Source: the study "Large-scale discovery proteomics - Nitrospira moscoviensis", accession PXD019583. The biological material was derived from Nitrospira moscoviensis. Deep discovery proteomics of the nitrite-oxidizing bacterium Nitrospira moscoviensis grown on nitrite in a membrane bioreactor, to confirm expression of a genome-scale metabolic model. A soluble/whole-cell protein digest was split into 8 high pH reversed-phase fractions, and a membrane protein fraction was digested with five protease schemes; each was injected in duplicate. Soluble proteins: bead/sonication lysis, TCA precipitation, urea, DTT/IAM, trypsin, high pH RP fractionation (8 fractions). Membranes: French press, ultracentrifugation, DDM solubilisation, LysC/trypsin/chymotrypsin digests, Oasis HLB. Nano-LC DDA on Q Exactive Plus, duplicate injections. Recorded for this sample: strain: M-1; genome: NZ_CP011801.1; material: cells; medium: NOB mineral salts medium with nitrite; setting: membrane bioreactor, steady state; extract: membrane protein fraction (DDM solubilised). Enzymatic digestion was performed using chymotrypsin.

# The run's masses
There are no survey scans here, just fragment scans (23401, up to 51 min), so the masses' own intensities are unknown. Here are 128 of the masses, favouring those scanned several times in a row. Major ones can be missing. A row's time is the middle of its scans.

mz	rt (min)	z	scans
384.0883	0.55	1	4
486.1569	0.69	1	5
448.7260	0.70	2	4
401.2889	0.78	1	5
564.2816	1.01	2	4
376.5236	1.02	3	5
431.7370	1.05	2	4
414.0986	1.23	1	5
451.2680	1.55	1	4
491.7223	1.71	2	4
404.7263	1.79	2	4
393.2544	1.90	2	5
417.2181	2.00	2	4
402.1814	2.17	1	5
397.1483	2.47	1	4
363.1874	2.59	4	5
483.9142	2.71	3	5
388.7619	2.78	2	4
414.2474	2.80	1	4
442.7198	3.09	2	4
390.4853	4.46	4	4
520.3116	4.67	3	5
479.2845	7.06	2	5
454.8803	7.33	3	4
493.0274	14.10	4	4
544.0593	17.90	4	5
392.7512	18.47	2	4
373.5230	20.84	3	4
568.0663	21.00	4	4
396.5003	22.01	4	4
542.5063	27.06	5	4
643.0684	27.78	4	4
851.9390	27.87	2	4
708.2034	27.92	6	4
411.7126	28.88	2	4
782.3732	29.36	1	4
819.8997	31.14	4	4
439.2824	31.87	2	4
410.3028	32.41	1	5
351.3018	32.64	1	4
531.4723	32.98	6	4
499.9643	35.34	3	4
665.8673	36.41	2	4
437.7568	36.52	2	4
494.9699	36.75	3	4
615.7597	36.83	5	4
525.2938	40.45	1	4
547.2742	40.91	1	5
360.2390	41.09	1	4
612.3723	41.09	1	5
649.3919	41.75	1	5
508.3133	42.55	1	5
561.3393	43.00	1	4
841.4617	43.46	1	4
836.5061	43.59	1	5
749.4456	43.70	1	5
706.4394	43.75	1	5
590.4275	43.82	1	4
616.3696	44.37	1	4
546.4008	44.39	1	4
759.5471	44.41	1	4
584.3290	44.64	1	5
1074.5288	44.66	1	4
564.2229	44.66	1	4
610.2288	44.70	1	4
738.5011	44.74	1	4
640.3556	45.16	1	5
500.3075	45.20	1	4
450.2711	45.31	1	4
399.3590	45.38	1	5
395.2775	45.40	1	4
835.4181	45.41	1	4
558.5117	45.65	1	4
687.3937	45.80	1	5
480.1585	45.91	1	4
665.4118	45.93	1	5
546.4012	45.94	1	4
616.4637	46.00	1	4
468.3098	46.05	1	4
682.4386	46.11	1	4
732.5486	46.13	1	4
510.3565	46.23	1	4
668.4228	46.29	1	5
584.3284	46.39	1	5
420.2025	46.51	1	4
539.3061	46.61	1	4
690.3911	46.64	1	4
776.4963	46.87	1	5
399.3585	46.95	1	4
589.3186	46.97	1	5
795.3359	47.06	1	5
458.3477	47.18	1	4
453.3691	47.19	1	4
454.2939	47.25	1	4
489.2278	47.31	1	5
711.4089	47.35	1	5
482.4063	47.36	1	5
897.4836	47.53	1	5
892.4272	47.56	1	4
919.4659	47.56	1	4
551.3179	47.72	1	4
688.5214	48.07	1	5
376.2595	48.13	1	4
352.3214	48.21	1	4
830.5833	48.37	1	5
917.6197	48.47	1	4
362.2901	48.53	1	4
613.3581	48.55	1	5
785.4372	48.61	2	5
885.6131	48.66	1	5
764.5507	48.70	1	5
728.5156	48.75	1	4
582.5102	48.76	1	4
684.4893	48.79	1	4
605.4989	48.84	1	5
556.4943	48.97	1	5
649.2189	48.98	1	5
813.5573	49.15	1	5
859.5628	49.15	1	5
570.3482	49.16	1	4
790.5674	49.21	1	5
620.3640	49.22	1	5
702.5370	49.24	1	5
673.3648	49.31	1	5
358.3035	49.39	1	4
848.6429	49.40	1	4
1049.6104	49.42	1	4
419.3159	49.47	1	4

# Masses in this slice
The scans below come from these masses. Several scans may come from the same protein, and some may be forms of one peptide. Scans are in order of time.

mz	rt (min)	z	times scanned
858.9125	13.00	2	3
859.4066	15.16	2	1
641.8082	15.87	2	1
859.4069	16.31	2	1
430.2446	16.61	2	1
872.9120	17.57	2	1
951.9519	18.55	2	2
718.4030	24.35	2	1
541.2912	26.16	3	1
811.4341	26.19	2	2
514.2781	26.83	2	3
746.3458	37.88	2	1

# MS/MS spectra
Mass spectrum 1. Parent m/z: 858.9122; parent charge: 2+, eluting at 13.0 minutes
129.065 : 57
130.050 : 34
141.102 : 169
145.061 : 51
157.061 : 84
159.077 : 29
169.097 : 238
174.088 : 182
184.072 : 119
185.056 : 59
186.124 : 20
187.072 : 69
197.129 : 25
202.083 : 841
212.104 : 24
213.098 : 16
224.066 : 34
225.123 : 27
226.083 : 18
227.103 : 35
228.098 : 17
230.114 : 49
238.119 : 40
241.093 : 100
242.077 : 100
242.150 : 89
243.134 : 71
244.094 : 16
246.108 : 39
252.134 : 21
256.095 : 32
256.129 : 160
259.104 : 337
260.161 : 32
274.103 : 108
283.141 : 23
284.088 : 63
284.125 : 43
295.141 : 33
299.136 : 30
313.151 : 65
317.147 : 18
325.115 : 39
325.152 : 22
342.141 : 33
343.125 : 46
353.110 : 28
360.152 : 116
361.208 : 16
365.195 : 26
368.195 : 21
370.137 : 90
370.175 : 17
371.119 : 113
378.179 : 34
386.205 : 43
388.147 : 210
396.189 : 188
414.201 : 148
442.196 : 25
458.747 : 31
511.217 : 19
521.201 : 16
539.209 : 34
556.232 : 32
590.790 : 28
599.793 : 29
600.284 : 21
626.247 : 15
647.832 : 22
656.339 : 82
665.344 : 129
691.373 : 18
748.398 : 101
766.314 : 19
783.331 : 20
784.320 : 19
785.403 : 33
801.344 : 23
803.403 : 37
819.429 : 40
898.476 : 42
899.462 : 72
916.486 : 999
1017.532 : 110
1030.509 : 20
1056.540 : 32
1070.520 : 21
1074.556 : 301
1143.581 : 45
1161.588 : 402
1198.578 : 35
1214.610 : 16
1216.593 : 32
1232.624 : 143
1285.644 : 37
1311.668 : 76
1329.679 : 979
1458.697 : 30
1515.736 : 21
First choice: NSGEPASGTPAGRSSTQL
Posterior probability: 0.99
Alternative assignments: none in contention
Protein: Uncharacterized protein (NITMOv2_4476, A0A0K2GIT2)
Peak annotations: 129.065: internal AG, 141.102: internal PA-CO, 145.061: internal SG, 159.077: internal AS, 169.097: internal PA, 174.088: a2, 184.072: b2-H2O, 185.056: b2-NH3, 187.072: internal GE, 202.083: b2, 212.104: internal TQ-H2O, 227.103: internal EP, 228.098: internal SGT-H2O, 230.114: internal TQ, 238.119: internal PAS-H2O, 241.093: b3-H2O, 242.077: b3-NH3, 242.150: y2-H2O, 243.134: y2-NH3, 246.108: internal SGT, 256.095: internal SGE-H2O, 256.129: internal PAS, 259.104: b3, 260.161: y2, 274.103: internal SGE, 284.125: internal GEP, 299.136: internal STQ-H2O, 313.151: internal PASG, 317.147: internal STQ, 360.152: a4, 361.208: y3, 370.137: b4-H2O, 371.119: b4-NH3, 388.147: b4, 414.201: internal PASGT, 458.747: y9^2+, 539.209: b6-NH3, 556.232: b6, 626.247: b7-NH3, 656.339: y14-H2O^2+, 665.344: y14^2+, 691.373: y6, 748.398: y7, 783.331: b9-H2O, 801.344: b9, 819.429: y8, 898.476: y9-H2O, 899.462: y9-NH3, 916.486: y9, 1017.532: y10, 1056.540: y11-H2O, 1074.556: y11, 1143.581: y12-H2O, 1161.588: y12, 1214.610: y13-H2O, 1232.624: y13, 1311.668: y14-H2O, 1329.679: y14, 1515.736: y16

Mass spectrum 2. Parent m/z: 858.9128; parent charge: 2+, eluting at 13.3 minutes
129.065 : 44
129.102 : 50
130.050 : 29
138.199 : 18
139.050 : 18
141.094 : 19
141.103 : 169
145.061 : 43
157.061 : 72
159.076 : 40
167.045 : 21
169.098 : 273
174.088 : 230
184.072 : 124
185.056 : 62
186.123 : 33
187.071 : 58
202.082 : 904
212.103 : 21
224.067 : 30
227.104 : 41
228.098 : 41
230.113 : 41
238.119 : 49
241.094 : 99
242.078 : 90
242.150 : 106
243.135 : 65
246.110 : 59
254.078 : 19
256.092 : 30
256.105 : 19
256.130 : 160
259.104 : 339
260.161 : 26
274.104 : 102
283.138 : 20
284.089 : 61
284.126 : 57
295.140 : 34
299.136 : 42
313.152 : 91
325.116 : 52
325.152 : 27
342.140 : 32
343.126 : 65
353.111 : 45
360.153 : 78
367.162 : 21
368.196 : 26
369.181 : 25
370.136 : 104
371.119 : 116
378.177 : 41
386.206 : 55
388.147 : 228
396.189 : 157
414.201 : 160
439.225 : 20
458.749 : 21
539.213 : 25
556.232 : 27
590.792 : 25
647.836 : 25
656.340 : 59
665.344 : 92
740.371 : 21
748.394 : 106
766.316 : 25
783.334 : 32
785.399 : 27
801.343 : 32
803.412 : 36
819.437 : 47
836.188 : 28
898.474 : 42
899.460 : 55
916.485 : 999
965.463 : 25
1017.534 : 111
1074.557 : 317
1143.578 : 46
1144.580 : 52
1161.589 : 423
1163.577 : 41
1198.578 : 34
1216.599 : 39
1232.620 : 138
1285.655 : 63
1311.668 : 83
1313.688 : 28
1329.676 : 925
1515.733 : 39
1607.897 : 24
The same precursor as scan 1 and at about the same time. The peaks in common include that scan's y9^2+, y10, y11, y12, y13, y14, y14^2+ and y16.
First choice: NSGEPASGTPAGRSSTQL
Posterior probability: 0.99
Alternative assignments: none in contention
Protein: Uncharacterized protein (NITMOv2_4476, A0A0K2GIT2)
Peak annotations: 129.065: internal AG, 141.103: internal PA-CO, 145.061: internal SG, 159.076: internal AS, 169.098: internal PA, 174.088: a2, 184.072: b2-H2O, 185.056: b2-NH3, 187.071: internal GE, 202.082: b2, 212.103: internal TQ-H2O, 227.104: internal EP, 228.098: internal SGT-H2O, 230.113: internal TQ, 238.119: internal PAS-H2O, 241.094: b3-H2O, 242.078: b3-NH3, 242.150: y2-H2O, 243.135: y2-NH3, 246.110: internal SGT, 256.092: internal SGE-H2O, 256.130: internal PAS, 259.104: b3, 260.161: y2, 274.104: internal SGE, 284.126: internal GEP, 313.152: internal PASG, 360.153: a4, 370.136: b4-H2O, 371.119: b4-NH3, 388.147: b4, 414.201: internal PASGT, 458.749: y9^2+, 539.213: b6-NH3, 556.232: b6, 656.340: y14-H2O^2+, 665.344: y14^2+, 748.394: y7, 783.334: b9-H2O, 801.343: b9, 819.437: y8, 898.474: y9-H2O, 899.460: y9-NH3, 916.485: y9, 1017.534: y10, 1074.557: y11, 1143.578: y12-H2O, 1144.580: y12-H2O 13C, 1161.589: y12, 1232.620: y13, 1311.668: y14-H2O, 1329.676: y14, 1515.733: y16

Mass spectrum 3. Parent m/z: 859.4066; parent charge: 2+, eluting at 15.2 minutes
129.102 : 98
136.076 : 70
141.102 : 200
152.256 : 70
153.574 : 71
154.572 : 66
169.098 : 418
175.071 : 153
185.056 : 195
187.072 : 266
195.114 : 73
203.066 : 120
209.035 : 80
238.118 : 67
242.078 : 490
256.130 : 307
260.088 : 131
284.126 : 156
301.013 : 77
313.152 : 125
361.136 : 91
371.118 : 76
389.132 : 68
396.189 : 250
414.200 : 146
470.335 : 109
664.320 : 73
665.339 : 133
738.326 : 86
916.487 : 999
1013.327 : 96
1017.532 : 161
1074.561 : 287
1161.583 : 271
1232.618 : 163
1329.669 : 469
Compared with scan 2, this peptide measures about 0.99 Da heavier. Recurring here: scan 2's y9, y10, y11, y12, y13, y14 and y14^2+. Shifted by that mass: scan 2's b2 to 203.066, b3 to 260.088, b4 to 389.132.
First choice: N[Deamidated]SGEPASGTPAGRSSTQL
Posterior probability: 0.85
Alternative assignments: none in contention
Protein: Uncharacterized protein (NITMOv2_4476, A0A0K2GIT2)
Peak annotations: 141.102: internal PA-CO, 169.098: internal PA, 175.071: a2, 185.056: b2-H2O, 187.072: internal GE, 203.066: b2, 238.118: internal PAS-H2O, 242.078: b3-H2O, 256.130: internal PAS, 260.088: b3, 284.126: internal GEP, 313.152: internal PASG, 361.136: a4, 371.118: b4-H2O, 389.132: b4, 414.200: internal PASGT, 665.339: y14^2+, 916.487: y9, 1017.532: y10, 1074.561: y11, 1161.583: y12, 1232.618: y13, 1329.669: y14

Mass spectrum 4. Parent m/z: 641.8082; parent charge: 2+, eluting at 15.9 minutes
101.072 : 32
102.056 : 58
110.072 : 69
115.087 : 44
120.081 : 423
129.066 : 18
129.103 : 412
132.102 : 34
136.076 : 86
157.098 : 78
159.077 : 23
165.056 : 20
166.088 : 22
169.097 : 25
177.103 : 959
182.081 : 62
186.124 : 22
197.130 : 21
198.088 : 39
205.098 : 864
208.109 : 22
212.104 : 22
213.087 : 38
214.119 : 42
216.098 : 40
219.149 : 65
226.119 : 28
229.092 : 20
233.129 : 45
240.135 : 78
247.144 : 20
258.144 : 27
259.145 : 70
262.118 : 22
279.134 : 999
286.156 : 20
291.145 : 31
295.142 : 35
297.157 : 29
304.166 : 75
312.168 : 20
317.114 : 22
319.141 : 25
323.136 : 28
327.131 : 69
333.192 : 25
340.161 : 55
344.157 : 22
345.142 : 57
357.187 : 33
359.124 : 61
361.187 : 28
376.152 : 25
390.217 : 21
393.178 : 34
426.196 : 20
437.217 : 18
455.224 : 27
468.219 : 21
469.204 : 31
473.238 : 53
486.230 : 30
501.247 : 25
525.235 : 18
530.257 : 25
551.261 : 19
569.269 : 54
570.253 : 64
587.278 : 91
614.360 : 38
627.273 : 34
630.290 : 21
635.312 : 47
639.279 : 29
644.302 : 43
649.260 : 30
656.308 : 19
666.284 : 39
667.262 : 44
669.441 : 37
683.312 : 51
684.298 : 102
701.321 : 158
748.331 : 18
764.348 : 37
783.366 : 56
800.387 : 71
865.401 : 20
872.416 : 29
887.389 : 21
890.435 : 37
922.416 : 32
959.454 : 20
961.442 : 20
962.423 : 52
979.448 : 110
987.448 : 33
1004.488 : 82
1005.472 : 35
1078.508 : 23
First choice: GFVGGTEKNNPY
Posterior probability: 0.99
Alternative assignments: none in contention
Protein: Uncharacterized protein (NITMOv2_4476, A0A0K2GIT2)
Peak annotations: 102.056: immonium E, 120.081: immonium F, 129.103: internal VG-CO, 136.076: immonium Y, 157.098: internal VG, 159.077: internal GT, 177.103: a2, 182.081: y1, 198.088: internal GGT-H2O, 205.098: b2, 212.104: internal NP, 214.119: internal VGG, 216.098: internal GGT, 219.149: internal FV-CO, 229.092: internal NN, 240.135: internal EK-H2O, 247.144: internal FV, 258.144: internal EK, 279.134: y2, 286.156: b3-H2O, 304.166: b3, 333.192: a4, 345.142: internal GGTE, 357.187: internal KNN, 361.187: b4, 376.152: y3-NH3, 393.178: y3, 473.238: internal TEKN, 486.230: internal EKNN, 501.247: b6-H2O, 551.261: b11^2+, 630.290: b7-H2O, 635.312: y5, 764.348: y6, 865.401: y7, 872.416: b9-H2O, 890.435: b9, 922.416: y8, 961.442: y9-H2O, 962.423: y9-NH3, 979.448: y9, 987.448: b10-NH3, 1004.488: b10, 1078.508: y10

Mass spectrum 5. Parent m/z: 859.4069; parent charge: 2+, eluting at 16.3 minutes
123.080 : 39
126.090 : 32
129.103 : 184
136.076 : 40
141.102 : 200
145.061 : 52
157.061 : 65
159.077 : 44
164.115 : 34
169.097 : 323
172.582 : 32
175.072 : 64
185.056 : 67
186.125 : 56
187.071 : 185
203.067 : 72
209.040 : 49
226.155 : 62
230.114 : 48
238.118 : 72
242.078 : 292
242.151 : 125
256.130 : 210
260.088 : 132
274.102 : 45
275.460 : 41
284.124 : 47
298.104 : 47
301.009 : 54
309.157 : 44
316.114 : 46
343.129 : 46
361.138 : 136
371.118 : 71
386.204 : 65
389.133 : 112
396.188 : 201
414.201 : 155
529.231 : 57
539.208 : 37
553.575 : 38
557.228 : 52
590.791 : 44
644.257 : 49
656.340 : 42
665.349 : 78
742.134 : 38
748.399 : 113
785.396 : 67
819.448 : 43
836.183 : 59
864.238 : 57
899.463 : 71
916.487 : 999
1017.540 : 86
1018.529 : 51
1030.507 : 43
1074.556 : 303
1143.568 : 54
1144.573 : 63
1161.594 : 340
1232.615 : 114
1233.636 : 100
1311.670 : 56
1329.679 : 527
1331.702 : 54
Same precursor as scan 3. Shared peaks include that scan's b4, y9, y10, y11, y12, y13, y14 and y14^2+.
First choice: N[Deamidated]SGEPASGTPAGRSSTQL
Posterior probability: 0.98
Alternative assignments: none in contention
Protein: Uncharacterized protein (NITMOv2_4476, A0A0K2GIT2)
Peak annotations: 141.102: internal PA-CO, 145.061: internal SG, 159.077: internal AS, 169.097: internal PA, 175.072: a2, 185.056: b2-H2O, 187.071: internal GE, 203.067: b2, 230.114: internal TQ, 238.118: internal PAS-H2O, 242.078: b3-H2O, 242.151: y2-H2O, 256.130: internal PAS, 260.088: b3, 274.102: internal SGE, 284.124: internal GEP, 361.138: a4, 371.118: b4-H2O, 389.133: b4, 414.201: internal PASGT, 529.231: a6, 539.208: b6-H2O, 557.228: b6, 644.257: b7, 656.340: y14-H2O^2+, 665.349: y14^2+, 748.399: y7, 819.448: y8, 899.463: y9-NH3, 916.487: y9, 1017.540: y10, 1074.556: y11, 1143.568: y12-H2O, 1144.573: y12-NH3, 1161.594: y12, 1232.615: y13, 1311.670: y14-H2O, 1329.679: y14

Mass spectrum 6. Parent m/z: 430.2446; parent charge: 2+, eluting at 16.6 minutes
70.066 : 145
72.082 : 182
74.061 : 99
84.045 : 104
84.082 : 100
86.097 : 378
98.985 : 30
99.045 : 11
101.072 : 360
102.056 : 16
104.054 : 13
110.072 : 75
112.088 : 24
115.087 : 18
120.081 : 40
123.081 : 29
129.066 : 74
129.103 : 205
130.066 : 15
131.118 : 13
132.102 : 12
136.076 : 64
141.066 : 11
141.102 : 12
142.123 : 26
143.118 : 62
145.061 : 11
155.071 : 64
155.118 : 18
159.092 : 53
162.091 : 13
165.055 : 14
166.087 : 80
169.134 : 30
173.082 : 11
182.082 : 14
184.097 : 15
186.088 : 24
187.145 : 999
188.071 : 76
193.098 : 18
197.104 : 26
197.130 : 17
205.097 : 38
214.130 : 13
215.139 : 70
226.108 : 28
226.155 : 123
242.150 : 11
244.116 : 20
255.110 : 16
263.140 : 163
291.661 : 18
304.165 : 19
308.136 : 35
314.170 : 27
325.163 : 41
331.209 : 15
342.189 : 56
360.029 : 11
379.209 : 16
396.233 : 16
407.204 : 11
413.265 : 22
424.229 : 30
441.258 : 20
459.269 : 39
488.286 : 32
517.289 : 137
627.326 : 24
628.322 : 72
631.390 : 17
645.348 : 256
First choice: TLQGRVW
Posterior probability: 0.95
Alternative assignments: none in contention
Protein: Uncharacterized protein (NITMOv2_4476, A0A0K2GIT2)
Peak annotations: 72.082: immonium V, 74.061: a1, 84.045: immonium Q-NH3, 86.097: immonium L/I, 101.072: immonium Q, 112.088: immonium R-NH3, 159.092: immonium W, 186.088: internal QG, 187.145: a2, 197.130: b2-H2O, 205.097: y1, 214.130: internal GR, 215.139: b2, 242.150: internal LQ, 304.165: y2, 342.189: internal QGR, 441.258: internal QGRV, 517.289: y4, 628.322: y5-NH3, 645.348: y5

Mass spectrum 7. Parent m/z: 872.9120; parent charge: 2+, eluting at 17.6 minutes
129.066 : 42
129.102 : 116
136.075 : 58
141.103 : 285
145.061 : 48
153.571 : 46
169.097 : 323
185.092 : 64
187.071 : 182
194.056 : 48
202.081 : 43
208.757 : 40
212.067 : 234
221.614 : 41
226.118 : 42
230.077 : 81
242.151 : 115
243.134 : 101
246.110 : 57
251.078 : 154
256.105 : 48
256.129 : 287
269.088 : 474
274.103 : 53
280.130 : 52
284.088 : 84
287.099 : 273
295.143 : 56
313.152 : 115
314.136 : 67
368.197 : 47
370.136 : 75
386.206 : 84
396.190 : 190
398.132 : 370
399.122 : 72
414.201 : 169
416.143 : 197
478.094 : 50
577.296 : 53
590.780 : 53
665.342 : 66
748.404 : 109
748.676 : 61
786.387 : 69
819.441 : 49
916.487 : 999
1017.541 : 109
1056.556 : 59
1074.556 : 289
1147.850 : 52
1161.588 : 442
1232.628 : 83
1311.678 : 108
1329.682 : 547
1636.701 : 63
Compared with scan 2, this peptide measures about 28.00 Da heavier. The peaks in common include that scan's y8, y9, y10, y11, y12, y13, y14 and y14^2+. Shifted by that mass: scan 2's b2 to 230.077, b3 to 287.099, b4 to 416.143.
First choice: [Formyl]-NSGEPASGTPAGRSSTQL
Posterior probability: 0.85
Alternative assignments: none in contention
Protein: Uncharacterized protein (NITMOv2_4476, A0A0K2GIT2)
Peak annotations: 129.066: internal AG, 141.103: internal PA-CO, 145.061: internal SG, 169.097: internal PA, 187.071: internal GE, 202.081: a2, 212.067: b2-H2O, 226.118: internal PAG, 230.077: b2, 242.151: y2-H2O, 243.134: y2-NH3, 246.110: internal SGT, 256.129: internal PAS, 269.088: b3-H2O, 274.103: internal SGE, 287.099: b3, 313.152: internal PASG, 398.132: b4-H2O, 399.122: b4-NH3, 414.201: internal PASGT, 416.143: b4, 665.342: y14^2+, 748.404: y7, 819.441: y8, 916.487: y9, 1017.541: y10, 1056.556: y11-H2O, 1074.556: y11, 1161.588: y12, 1232.628: y13, 1311.678: y14-H2O, 1329.682: y14

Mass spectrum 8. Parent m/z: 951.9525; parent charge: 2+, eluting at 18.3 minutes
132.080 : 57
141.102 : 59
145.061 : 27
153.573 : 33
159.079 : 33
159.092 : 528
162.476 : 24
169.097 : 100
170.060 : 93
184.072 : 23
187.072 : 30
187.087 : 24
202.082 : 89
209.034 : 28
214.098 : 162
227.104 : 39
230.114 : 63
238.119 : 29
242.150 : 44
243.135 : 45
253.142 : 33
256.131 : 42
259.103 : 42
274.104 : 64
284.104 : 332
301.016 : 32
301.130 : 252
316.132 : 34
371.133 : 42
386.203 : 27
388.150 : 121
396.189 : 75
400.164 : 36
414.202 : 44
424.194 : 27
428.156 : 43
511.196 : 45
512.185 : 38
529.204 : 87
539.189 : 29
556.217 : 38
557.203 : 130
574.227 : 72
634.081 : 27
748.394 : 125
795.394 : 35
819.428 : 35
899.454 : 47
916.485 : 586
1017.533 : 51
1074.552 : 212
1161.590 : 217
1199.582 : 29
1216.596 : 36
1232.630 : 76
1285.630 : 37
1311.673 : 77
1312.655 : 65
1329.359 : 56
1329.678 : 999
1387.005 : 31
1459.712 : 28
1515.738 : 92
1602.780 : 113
Compared with scan 2, the neutral mass is about 186.08 Da heavier. Recurring here: that scan's y8, y9, y10, y11, y12, y13, y14 and y16. Shifted by that mass: that scan's b4 to 574.227 (b5 here).
First choice: WNSGEPASGTPAGRSSTQL
Posterior probability: 0.99
Alternative assignments: none in contention
Protein: Uncharacterized protein (NITMOv2_4476, A0A0K2GIT2)
Peak annotations: 141.102: internal PA-CO, 145.061: internal SG, 159.092: immonium W, 169.097: internal PA, 184.072: internal NS-H2O, 187.072: internal GE, 202.082: internal NS, 227.104: internal EP, 230.114: internal TQ, 238.119: internal PAS-H2O, 242.150: y2-H2O, 243.135: y2-NH3, 256.131: internal PAS, 259.103: internal NSG, 274.104: internal SGE, 284.104: b2-NH3, 301.130: b2, 371.133: b3-NH3, 414.202: internal PASGT, 428.156: b4-NH3, 556.217: b5-H2O, 557.203: b5-NH3, 574.227: b5, 748.394: y7, 819.428: y8, 899.454: y9-NH3, 916.485: y9, 1017.533: y10, 1074.552: y11, 1161.590: y12, 1232.630: y13, 1311.673: y14-H2O, 1312.655: y14-NH3, 1329.678: y14, 1515.738: y16, 1602.780: y17

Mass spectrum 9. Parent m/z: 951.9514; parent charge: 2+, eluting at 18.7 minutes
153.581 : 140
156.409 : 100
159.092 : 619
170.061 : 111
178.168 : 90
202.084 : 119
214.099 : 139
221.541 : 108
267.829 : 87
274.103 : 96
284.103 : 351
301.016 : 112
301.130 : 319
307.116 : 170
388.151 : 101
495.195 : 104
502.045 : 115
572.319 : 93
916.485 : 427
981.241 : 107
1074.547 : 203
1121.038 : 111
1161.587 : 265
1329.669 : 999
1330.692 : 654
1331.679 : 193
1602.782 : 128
Same precursor as scan 8 and at about the same time. The peaks in common include that scan's b2, y9, y11, y12, y14 and y17.
First choice: WNSGEPASGTPAGRSSTQL
Posterior probability: 0.90
Alternative assignments: none in contention
Protein: Uncharacterized protein (NITMOv2_4476, A0A0K2GIT2)
Peak annotations: 159.092: immonium W, 202.084: internal NS, 274.103: internal SGE, 284.103: b2-NH3, 301.130: b2, 916.485: y9, 1074.547: y11, 1161.587: y12, 1329.669: y14, 1602.782: y17

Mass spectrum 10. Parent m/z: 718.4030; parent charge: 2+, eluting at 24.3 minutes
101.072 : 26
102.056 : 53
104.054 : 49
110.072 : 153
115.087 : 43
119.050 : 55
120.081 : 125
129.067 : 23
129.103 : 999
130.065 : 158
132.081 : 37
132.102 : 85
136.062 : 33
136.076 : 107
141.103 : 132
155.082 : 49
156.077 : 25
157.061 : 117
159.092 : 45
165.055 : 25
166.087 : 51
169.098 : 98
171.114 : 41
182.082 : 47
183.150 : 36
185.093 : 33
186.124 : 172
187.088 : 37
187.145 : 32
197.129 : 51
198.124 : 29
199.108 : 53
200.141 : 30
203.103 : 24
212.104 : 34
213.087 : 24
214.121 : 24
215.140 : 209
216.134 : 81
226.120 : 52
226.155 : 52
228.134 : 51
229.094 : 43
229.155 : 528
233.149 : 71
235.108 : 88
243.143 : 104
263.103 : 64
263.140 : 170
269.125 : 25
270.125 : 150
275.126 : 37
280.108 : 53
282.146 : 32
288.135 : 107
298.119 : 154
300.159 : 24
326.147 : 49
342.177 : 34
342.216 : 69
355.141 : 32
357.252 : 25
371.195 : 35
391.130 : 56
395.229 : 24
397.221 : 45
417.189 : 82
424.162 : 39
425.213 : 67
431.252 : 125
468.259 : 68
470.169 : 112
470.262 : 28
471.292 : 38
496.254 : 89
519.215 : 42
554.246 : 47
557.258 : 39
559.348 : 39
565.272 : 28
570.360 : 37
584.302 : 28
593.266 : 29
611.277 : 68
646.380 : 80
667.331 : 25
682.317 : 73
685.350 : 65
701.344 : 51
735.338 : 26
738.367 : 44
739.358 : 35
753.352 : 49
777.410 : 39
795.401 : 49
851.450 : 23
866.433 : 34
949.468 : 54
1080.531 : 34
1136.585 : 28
First choice: APGGGGVADAIVGGKPL
Posterior probability: 0.98
Alternative assignments: none in contention
Protein: Uncharacterized protein (NITMOv2_4476, A0A0K2GIT2)
Peak annotations: 132.102: y1, 141.103: a2, 169.098: b2, 198.124: a3, 226.120: b3, 229.155: y2, 357.252: y3, 468.259: a7, 471.292: y5, 496.254: b7, 570.360: y6, 682.317: b9, 735.338: b10-H2O, 753.352: b10, 866.433: b11

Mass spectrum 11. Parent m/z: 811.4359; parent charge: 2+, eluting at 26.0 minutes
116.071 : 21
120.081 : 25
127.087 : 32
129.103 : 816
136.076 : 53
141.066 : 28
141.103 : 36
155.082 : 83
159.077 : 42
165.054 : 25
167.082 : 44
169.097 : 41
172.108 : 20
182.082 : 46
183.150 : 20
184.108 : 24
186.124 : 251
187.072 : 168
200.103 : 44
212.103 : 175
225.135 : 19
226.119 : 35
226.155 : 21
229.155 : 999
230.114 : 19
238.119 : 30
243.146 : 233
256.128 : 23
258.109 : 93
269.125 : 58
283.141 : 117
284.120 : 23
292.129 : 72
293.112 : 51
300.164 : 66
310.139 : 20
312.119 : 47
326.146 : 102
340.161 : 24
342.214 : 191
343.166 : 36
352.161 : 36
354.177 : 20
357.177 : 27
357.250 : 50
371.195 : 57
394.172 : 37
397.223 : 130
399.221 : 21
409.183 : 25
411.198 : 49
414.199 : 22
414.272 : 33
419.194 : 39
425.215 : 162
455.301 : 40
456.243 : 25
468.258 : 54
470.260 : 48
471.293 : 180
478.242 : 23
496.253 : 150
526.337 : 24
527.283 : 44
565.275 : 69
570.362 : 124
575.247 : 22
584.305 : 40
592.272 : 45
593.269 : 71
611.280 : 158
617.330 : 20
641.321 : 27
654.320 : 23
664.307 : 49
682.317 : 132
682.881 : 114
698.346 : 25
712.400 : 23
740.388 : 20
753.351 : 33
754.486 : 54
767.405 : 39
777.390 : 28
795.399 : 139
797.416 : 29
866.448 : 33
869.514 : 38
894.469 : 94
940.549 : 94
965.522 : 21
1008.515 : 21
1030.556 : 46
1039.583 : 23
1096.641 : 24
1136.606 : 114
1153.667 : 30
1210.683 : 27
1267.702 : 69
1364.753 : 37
Compared with scan 10, this peptide measures about 186.07 Da heavier. The peaks in common include scan 10's y2, y3, y5 and y6. Shifted by that mass: scan 10's b7 to 682.317 (b9 here).
First choice: ADAPGGGGVADAIVGGKPL
Posterior probability: 0.99
Alternative assignments: none in contention
Protein: Uncharacterized protein (NITMOv2_4476, A0A0K2GIT2)
Peak annotations: 159.077: a2, 187.072: b2, 212.103: internal PGG, 226.119: internal APG, 229.155: y2, 230.114: a3, 243.146: internal GGK, 258.109: b3, 269.125: internal PGGG, 283.141: internal APGG, 326.146: internal PGGGG, 342.214: internal VGGK, 357.177: internal VADA, 357.250: y3, 371.195: internal ADAI, 394.172: b5-H2O, 399.221: internal DAIV, 414.272: y4, 425.215: internal PGGGGV, 471.293: y5, 570.362: y6, 654.320: a9, 664.307: b9-H2O, 682.317: b9, 682.881: y16^2+, 753.351: b10, 754.486: y8, 767.405: y18-NH3^2+, 869.514: y9, 940.549: y10, 1096.641: y12, 1153.667: y13, 1210.683: y14, 1267.702: y15, 1364.753: y16

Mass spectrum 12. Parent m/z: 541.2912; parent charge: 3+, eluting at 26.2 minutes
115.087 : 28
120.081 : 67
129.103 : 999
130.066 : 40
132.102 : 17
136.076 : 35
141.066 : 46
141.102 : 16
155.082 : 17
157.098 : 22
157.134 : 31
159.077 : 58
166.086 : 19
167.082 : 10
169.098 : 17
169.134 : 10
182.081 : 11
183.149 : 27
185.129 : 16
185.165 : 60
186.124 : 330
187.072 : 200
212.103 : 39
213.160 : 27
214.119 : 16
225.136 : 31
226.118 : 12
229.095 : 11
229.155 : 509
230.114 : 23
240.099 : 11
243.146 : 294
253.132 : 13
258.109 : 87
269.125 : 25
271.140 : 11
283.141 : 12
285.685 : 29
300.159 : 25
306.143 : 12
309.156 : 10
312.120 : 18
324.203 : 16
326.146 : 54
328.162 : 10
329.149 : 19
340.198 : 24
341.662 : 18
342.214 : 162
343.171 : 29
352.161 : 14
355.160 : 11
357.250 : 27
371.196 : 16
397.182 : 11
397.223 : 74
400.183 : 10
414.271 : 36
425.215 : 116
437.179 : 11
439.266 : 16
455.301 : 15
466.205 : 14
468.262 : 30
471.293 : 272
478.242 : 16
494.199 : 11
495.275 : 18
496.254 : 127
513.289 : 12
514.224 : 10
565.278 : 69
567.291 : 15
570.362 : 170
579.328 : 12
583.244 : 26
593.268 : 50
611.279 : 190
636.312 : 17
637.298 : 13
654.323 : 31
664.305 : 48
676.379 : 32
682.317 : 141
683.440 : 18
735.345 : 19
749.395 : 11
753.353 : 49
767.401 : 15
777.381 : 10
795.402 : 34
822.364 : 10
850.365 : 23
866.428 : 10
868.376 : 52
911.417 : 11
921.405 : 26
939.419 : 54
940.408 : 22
The same neutral mass as scan 11, in a different charge state and at about the same time. Shared peaks include scan 11's b3, b9, b10, y2, y3, y4, y5 and y6.
First choice: ADAPGGGGVADAIVGGKPL
Posterior probability: 0.99
Alternative assignments: none in contention
Protein: Uncharacterized protein (NITMOv2_4476, A0A0K2GIT2)
Peak annotations: 132.102: y1, 159.077: a2, 187.072: b2, 212.103: internal PGG, 214.119: internal GGV, 226.118: internal APG, 229.095: internal GGGG, 229.155: y2, 230.114: a3, 240.099: b3-H2O, 243.146: internal GGK, 258.109: b3, 269.125: internal PGGG, 271.140: internal GGGV, 283.141: internal APGG, 285.685: y6^2+, 326.146: internal PGGGG, 340.198: internal GGKP, 342.214: internal VGGK, 355.160: b4, 357.250: y3, 371.196: internal ADAI, 414.271: y4, 425.215: internal PGGGGV, 471.293: y5, 570.362: y6, 583.244: b8, 654.323: a9, 664.305: b9-H2O, 682.317: b9, 683.440: y7, 735.345: b10-H2O, 753.353: b10, 767.401: y18-NH3^2+, 850.365: b11-H2O, 868.376: b11, 911.417: a12, 921.405: b12-H2O, 939.419: b12

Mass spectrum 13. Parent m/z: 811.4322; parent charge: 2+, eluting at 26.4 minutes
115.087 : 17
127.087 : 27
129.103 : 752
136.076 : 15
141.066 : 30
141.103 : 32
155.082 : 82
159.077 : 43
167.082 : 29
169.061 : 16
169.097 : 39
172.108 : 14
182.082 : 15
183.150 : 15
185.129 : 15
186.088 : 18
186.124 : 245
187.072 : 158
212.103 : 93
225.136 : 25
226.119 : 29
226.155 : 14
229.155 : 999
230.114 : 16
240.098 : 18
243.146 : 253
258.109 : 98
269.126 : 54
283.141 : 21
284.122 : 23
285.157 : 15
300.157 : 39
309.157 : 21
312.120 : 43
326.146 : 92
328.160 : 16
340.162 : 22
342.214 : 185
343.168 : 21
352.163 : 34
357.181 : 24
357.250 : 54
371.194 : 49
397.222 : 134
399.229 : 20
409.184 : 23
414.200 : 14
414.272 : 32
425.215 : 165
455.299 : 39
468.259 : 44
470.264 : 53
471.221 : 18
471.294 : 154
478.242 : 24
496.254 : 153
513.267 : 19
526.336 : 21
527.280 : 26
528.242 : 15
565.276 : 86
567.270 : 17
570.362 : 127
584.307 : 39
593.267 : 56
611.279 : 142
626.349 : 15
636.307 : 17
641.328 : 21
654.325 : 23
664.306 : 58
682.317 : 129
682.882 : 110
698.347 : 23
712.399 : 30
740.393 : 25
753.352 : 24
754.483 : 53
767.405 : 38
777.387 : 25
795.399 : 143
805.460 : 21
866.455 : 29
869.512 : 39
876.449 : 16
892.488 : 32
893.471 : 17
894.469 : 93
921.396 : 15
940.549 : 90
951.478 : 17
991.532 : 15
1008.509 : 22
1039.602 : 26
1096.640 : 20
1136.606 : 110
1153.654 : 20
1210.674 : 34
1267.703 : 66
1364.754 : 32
Same neutral mass as scan 12, in a different charge state and at about the same time. The peaks in common include scan 12's b3, b9, b10, y2, y3, y4, y5 and y6.
First choice: ADAPGGGGVADAIVGGKPL
Posterior probability: 0.99
Alternative assignments: none in contention
Protein: Uncharacterized protein (NITMOv2_4476, A0A0K2GIT2)
Peak annotations: 159.077: a2, 169.061: b2-H2O, 187.072: b2, 212.103: internal PGG, 226.119: internal APG, 229.155: y2, 230.114: a3, 240.098: b3-H2O, 243.146: internal GGK, 258.109: b3, 269.126: internal PGGG, 283.141: internal APGG, 285.157: internal GGVA, 300.157: internal DAI, 326.146: internal PGGGG, 342.214: internal VGGK, 357.181: internal VADA, 357.250: y3, 371.194: internal ADAI, 414.272: y4, 425.215: internal PGGGGV, 471.294: y5, 570.362: y6, 654.325: a9, 664.306: b9-H2O, 682.317: b9, 682.882: y16^2+, 753.352: b10, 754.483: y8, 767.405: y18-NH3^2+, 869.512: y9, 940.549: y10, 1096.640: y12, 1153.654: y13, 1210.674: y14, 1267.703: y15, 1364.754: y16

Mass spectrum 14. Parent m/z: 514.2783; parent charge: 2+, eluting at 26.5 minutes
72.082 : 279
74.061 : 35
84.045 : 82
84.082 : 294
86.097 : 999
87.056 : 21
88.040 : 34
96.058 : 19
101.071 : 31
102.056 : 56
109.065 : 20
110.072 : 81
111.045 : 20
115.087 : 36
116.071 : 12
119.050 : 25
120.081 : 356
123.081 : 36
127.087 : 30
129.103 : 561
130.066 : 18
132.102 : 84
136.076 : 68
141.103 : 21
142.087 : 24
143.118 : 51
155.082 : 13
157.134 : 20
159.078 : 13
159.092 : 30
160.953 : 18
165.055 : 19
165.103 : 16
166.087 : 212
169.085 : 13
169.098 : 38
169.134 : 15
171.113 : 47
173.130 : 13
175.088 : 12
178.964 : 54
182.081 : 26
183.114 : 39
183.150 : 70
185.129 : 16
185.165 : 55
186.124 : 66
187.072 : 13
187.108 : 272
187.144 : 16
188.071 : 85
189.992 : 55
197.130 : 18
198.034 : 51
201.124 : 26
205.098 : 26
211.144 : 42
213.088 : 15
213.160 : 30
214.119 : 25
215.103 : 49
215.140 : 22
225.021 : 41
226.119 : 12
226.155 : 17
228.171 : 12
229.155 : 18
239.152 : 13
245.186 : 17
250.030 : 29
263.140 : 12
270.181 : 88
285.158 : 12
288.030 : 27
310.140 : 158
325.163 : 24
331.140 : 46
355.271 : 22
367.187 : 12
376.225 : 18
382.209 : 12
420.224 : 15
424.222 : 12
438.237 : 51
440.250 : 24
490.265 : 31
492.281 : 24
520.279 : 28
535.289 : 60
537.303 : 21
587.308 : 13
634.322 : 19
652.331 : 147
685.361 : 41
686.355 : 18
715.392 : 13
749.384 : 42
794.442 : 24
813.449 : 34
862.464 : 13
First choice: DVKPPDPLF
Posterior probability: 0.99
Alternative assignments: none in contention
Protein: Uncharacterized protein (NITMOv2_4476, A0A0K2GIT2)
Peak annotations: 72.082: immonium V, 84.082: immonium K-NH3, 86.097: immonium L/I, 88.040: a1, 120.081: immonium F, 166.087: y1, 183.150: internal PL-CO, 187.108: a2, 211.144: internal PL, 213.088: internal PD, 215.103: b2, 226.155: internal KP, 228.171: internal VK, 310.140: internal PPD, 376.225: y3, 438.237: internal KPPD, 440.250: b4, 520.279: b5-NH3, 537.303: b5, 634.322: b6-H2O, 652.331: b6, 685.361: y6, 749.384: b7, 813.449: y7, 862.464: b8

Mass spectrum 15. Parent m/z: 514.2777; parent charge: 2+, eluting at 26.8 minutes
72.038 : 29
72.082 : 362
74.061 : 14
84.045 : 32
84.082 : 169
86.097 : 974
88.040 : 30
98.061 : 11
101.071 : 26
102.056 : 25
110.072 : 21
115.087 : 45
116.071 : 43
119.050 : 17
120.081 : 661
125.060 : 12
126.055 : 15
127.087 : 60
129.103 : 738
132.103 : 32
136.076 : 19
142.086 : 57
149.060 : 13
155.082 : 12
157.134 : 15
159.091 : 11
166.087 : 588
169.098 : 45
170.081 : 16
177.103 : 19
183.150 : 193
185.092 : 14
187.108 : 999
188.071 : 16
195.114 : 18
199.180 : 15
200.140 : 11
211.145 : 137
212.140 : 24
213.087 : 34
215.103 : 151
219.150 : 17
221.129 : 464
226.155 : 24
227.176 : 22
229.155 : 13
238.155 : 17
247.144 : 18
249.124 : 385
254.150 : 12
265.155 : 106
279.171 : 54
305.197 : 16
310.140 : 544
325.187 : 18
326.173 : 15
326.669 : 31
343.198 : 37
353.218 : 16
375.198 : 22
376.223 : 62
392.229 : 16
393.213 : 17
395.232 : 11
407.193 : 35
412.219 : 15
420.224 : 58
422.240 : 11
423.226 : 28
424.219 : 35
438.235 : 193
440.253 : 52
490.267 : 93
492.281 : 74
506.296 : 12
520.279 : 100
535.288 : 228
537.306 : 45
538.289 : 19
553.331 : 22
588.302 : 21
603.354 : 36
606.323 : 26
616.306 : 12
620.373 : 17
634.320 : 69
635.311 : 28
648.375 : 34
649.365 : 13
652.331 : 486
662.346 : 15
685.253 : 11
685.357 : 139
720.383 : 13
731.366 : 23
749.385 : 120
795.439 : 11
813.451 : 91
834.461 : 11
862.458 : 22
Same precursor as scan 14 and at about the same time. Shared peaks include that scan's b4, b5, b6, b7, y1, y3, y6 and y7.
First choice: DVKPPDPLF
Posterior probability: 0.99
Alternative assignments: none in contention
Protein: Uncharacterized protein (NITMOv2_4476, A0A0K2GIT2)
Peak annotations: 72.082: immonium V, 84.082: immonium K-NH3, 86.097: immonium L/I, 88.040: a1, 120.081: immonium F, 166.087: y1, 183.150: internal PL-CO, 185.092: internal PD-CO, 187.108: a2, 195.114: internal PP, 211.145: internal PL, 213.087: internal PD, 215.103: b2, 226.155: internal KP, 279.171: y2, 310.140: internal PPD, 325.187: b3-H2O, 326.173: b3-NH3, 326.669: b6^2+, 343.198: b3, 375.198: b7^2+, 376.223: y3, 407.193: internal PPDP, 422.240: b4-H2O, 423.226: b4-NH3, 438.235: internal KPPD, 440.253: b4, 520.279: b5-NH3, 537.306: b5, 588.302: y5, 634.320: b6-H2O, 652.331: b6, 685.357: y6, 731.366: b7-H2O, 749.385: b7, 795.439: y7-H2O, 813.451: y7

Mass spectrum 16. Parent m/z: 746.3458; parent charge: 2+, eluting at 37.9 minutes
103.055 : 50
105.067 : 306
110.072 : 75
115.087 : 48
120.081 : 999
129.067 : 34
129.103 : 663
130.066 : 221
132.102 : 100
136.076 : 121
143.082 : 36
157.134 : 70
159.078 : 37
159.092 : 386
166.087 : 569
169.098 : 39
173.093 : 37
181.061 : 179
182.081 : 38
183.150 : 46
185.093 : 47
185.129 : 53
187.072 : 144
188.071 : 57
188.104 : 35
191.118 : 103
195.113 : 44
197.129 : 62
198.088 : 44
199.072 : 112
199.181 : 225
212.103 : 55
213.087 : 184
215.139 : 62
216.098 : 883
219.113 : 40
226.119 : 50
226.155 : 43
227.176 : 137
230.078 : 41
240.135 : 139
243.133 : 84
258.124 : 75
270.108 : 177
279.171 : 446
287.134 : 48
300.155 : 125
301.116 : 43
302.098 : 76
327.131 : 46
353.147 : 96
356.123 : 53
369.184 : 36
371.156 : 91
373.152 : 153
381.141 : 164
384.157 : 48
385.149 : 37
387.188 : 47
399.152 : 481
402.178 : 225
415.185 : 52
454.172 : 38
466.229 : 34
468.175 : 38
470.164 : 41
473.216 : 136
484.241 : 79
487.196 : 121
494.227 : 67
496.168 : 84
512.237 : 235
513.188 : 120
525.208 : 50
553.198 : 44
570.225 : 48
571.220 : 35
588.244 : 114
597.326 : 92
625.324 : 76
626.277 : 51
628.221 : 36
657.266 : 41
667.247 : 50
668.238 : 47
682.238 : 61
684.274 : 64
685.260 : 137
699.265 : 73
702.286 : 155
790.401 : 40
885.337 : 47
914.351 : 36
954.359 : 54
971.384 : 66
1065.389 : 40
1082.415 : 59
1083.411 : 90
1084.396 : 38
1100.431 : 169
First choice: SQWADNPDGELLF
Posterior probability: 0.99
Alternative assignments: none in contention
Protein: Uncharacterized protein (NITMOv2_4476, A0A0K2GIT2)
Peak annotations: 120.081: immonium F, 159.078: internal AD-CO, 159.092: immonium W, 166.087: y1, 185.093: internal PD-CO, 187.072: internal AD, 188.104: a2, 198.088: b2-H2O, 199.072: b2-NH3, 199.181: internal LL-CO, 212.103: internal NP, 213.087: internal PD, 215.139: internal EL-CO, 216.098: b2, 227.176: internal LL, 230.078: internal DN, 243.133: internal EL, 258.124: internal WA, 270.108: internal PDG, 279.171: y2, 300.155: internal GEL, 301.116: internal ADN, 302.098: internal DGE, 327.131: internal DNP, 373.152: internal WAD, 385.149: b3-NH3, 399.152: internal PDGE, 402.178: b3, 415.185: internal DGEL, 473.216: b4, 487.196: internal WADN, 512.237: internal PDGEL, 571.220: b5-NH3, 588.244: b5, 625.324: internal PDGELL, 684.274: b6-H2O, 685.260: b6-NH3, 702.286: b6, 790.401: y7, 954.359: b9-NH3, 971.384: b9, 1082.415: b10-H2O, 1083.411: b10-NH3, 1100.431: b10

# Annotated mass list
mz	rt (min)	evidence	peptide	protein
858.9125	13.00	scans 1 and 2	NSGEPASGTPAGRSSTQL	Uncharacterized protein (A0A0K2GIT2)
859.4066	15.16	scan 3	N[Deamidated]SGEPASGTPAGRSSTQL	Uncharacterized protein (A0A0K2GIT2)
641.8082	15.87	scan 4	GFVGGTEKNNPY	Uncharacterized protein (A0A0K2GIT2)
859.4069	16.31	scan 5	N[Deamidated]SGEPASGTPAGRSSTQL	Uncharacterized protein (A0A0K2GIT2)
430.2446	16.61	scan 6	TLQGRVW	Uncharacterized protein (A0A0K2GIT2)
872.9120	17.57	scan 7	[Formyl]-NSGEPASGTPAGRSSTQL	Uncharacterized protein (A0A0K2GIT2)
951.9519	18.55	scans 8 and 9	WNSGEPASGTPAGRSSTQL	Uncharacterized protein (A0A0K2GIT2)
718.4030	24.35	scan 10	APGGGGVADAIVGGKPL	Uncharacterized protein (A0A0K2GIT2)
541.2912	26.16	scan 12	ADAPGGGGVADAIVGGKPL	Uncharacterized protein (A0A0K2GIT2)
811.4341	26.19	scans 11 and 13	ADAPGGGGVADAIVGGKPL	Uncharacterized protein (A0A0K2GIT2)
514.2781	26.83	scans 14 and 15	DVKPPDPLF	Uncharacterized protein (A0A0K2GIT2)
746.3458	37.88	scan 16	SQWADNPDGELLF	Uncharacterized protein (A0A0K2GIT2)

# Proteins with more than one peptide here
- Scans 1, 2, 3, 4, 5, 6, 7, 8, 9, 10, 11, 12, 13, 14, 15 and 16: 8 peptides of Uncharacterized protein (NITMOv2_4476, A0A0K2GIT2). These scans cover residues 27-45, 52-71, 76-103 and 109-120 of its 169 residues.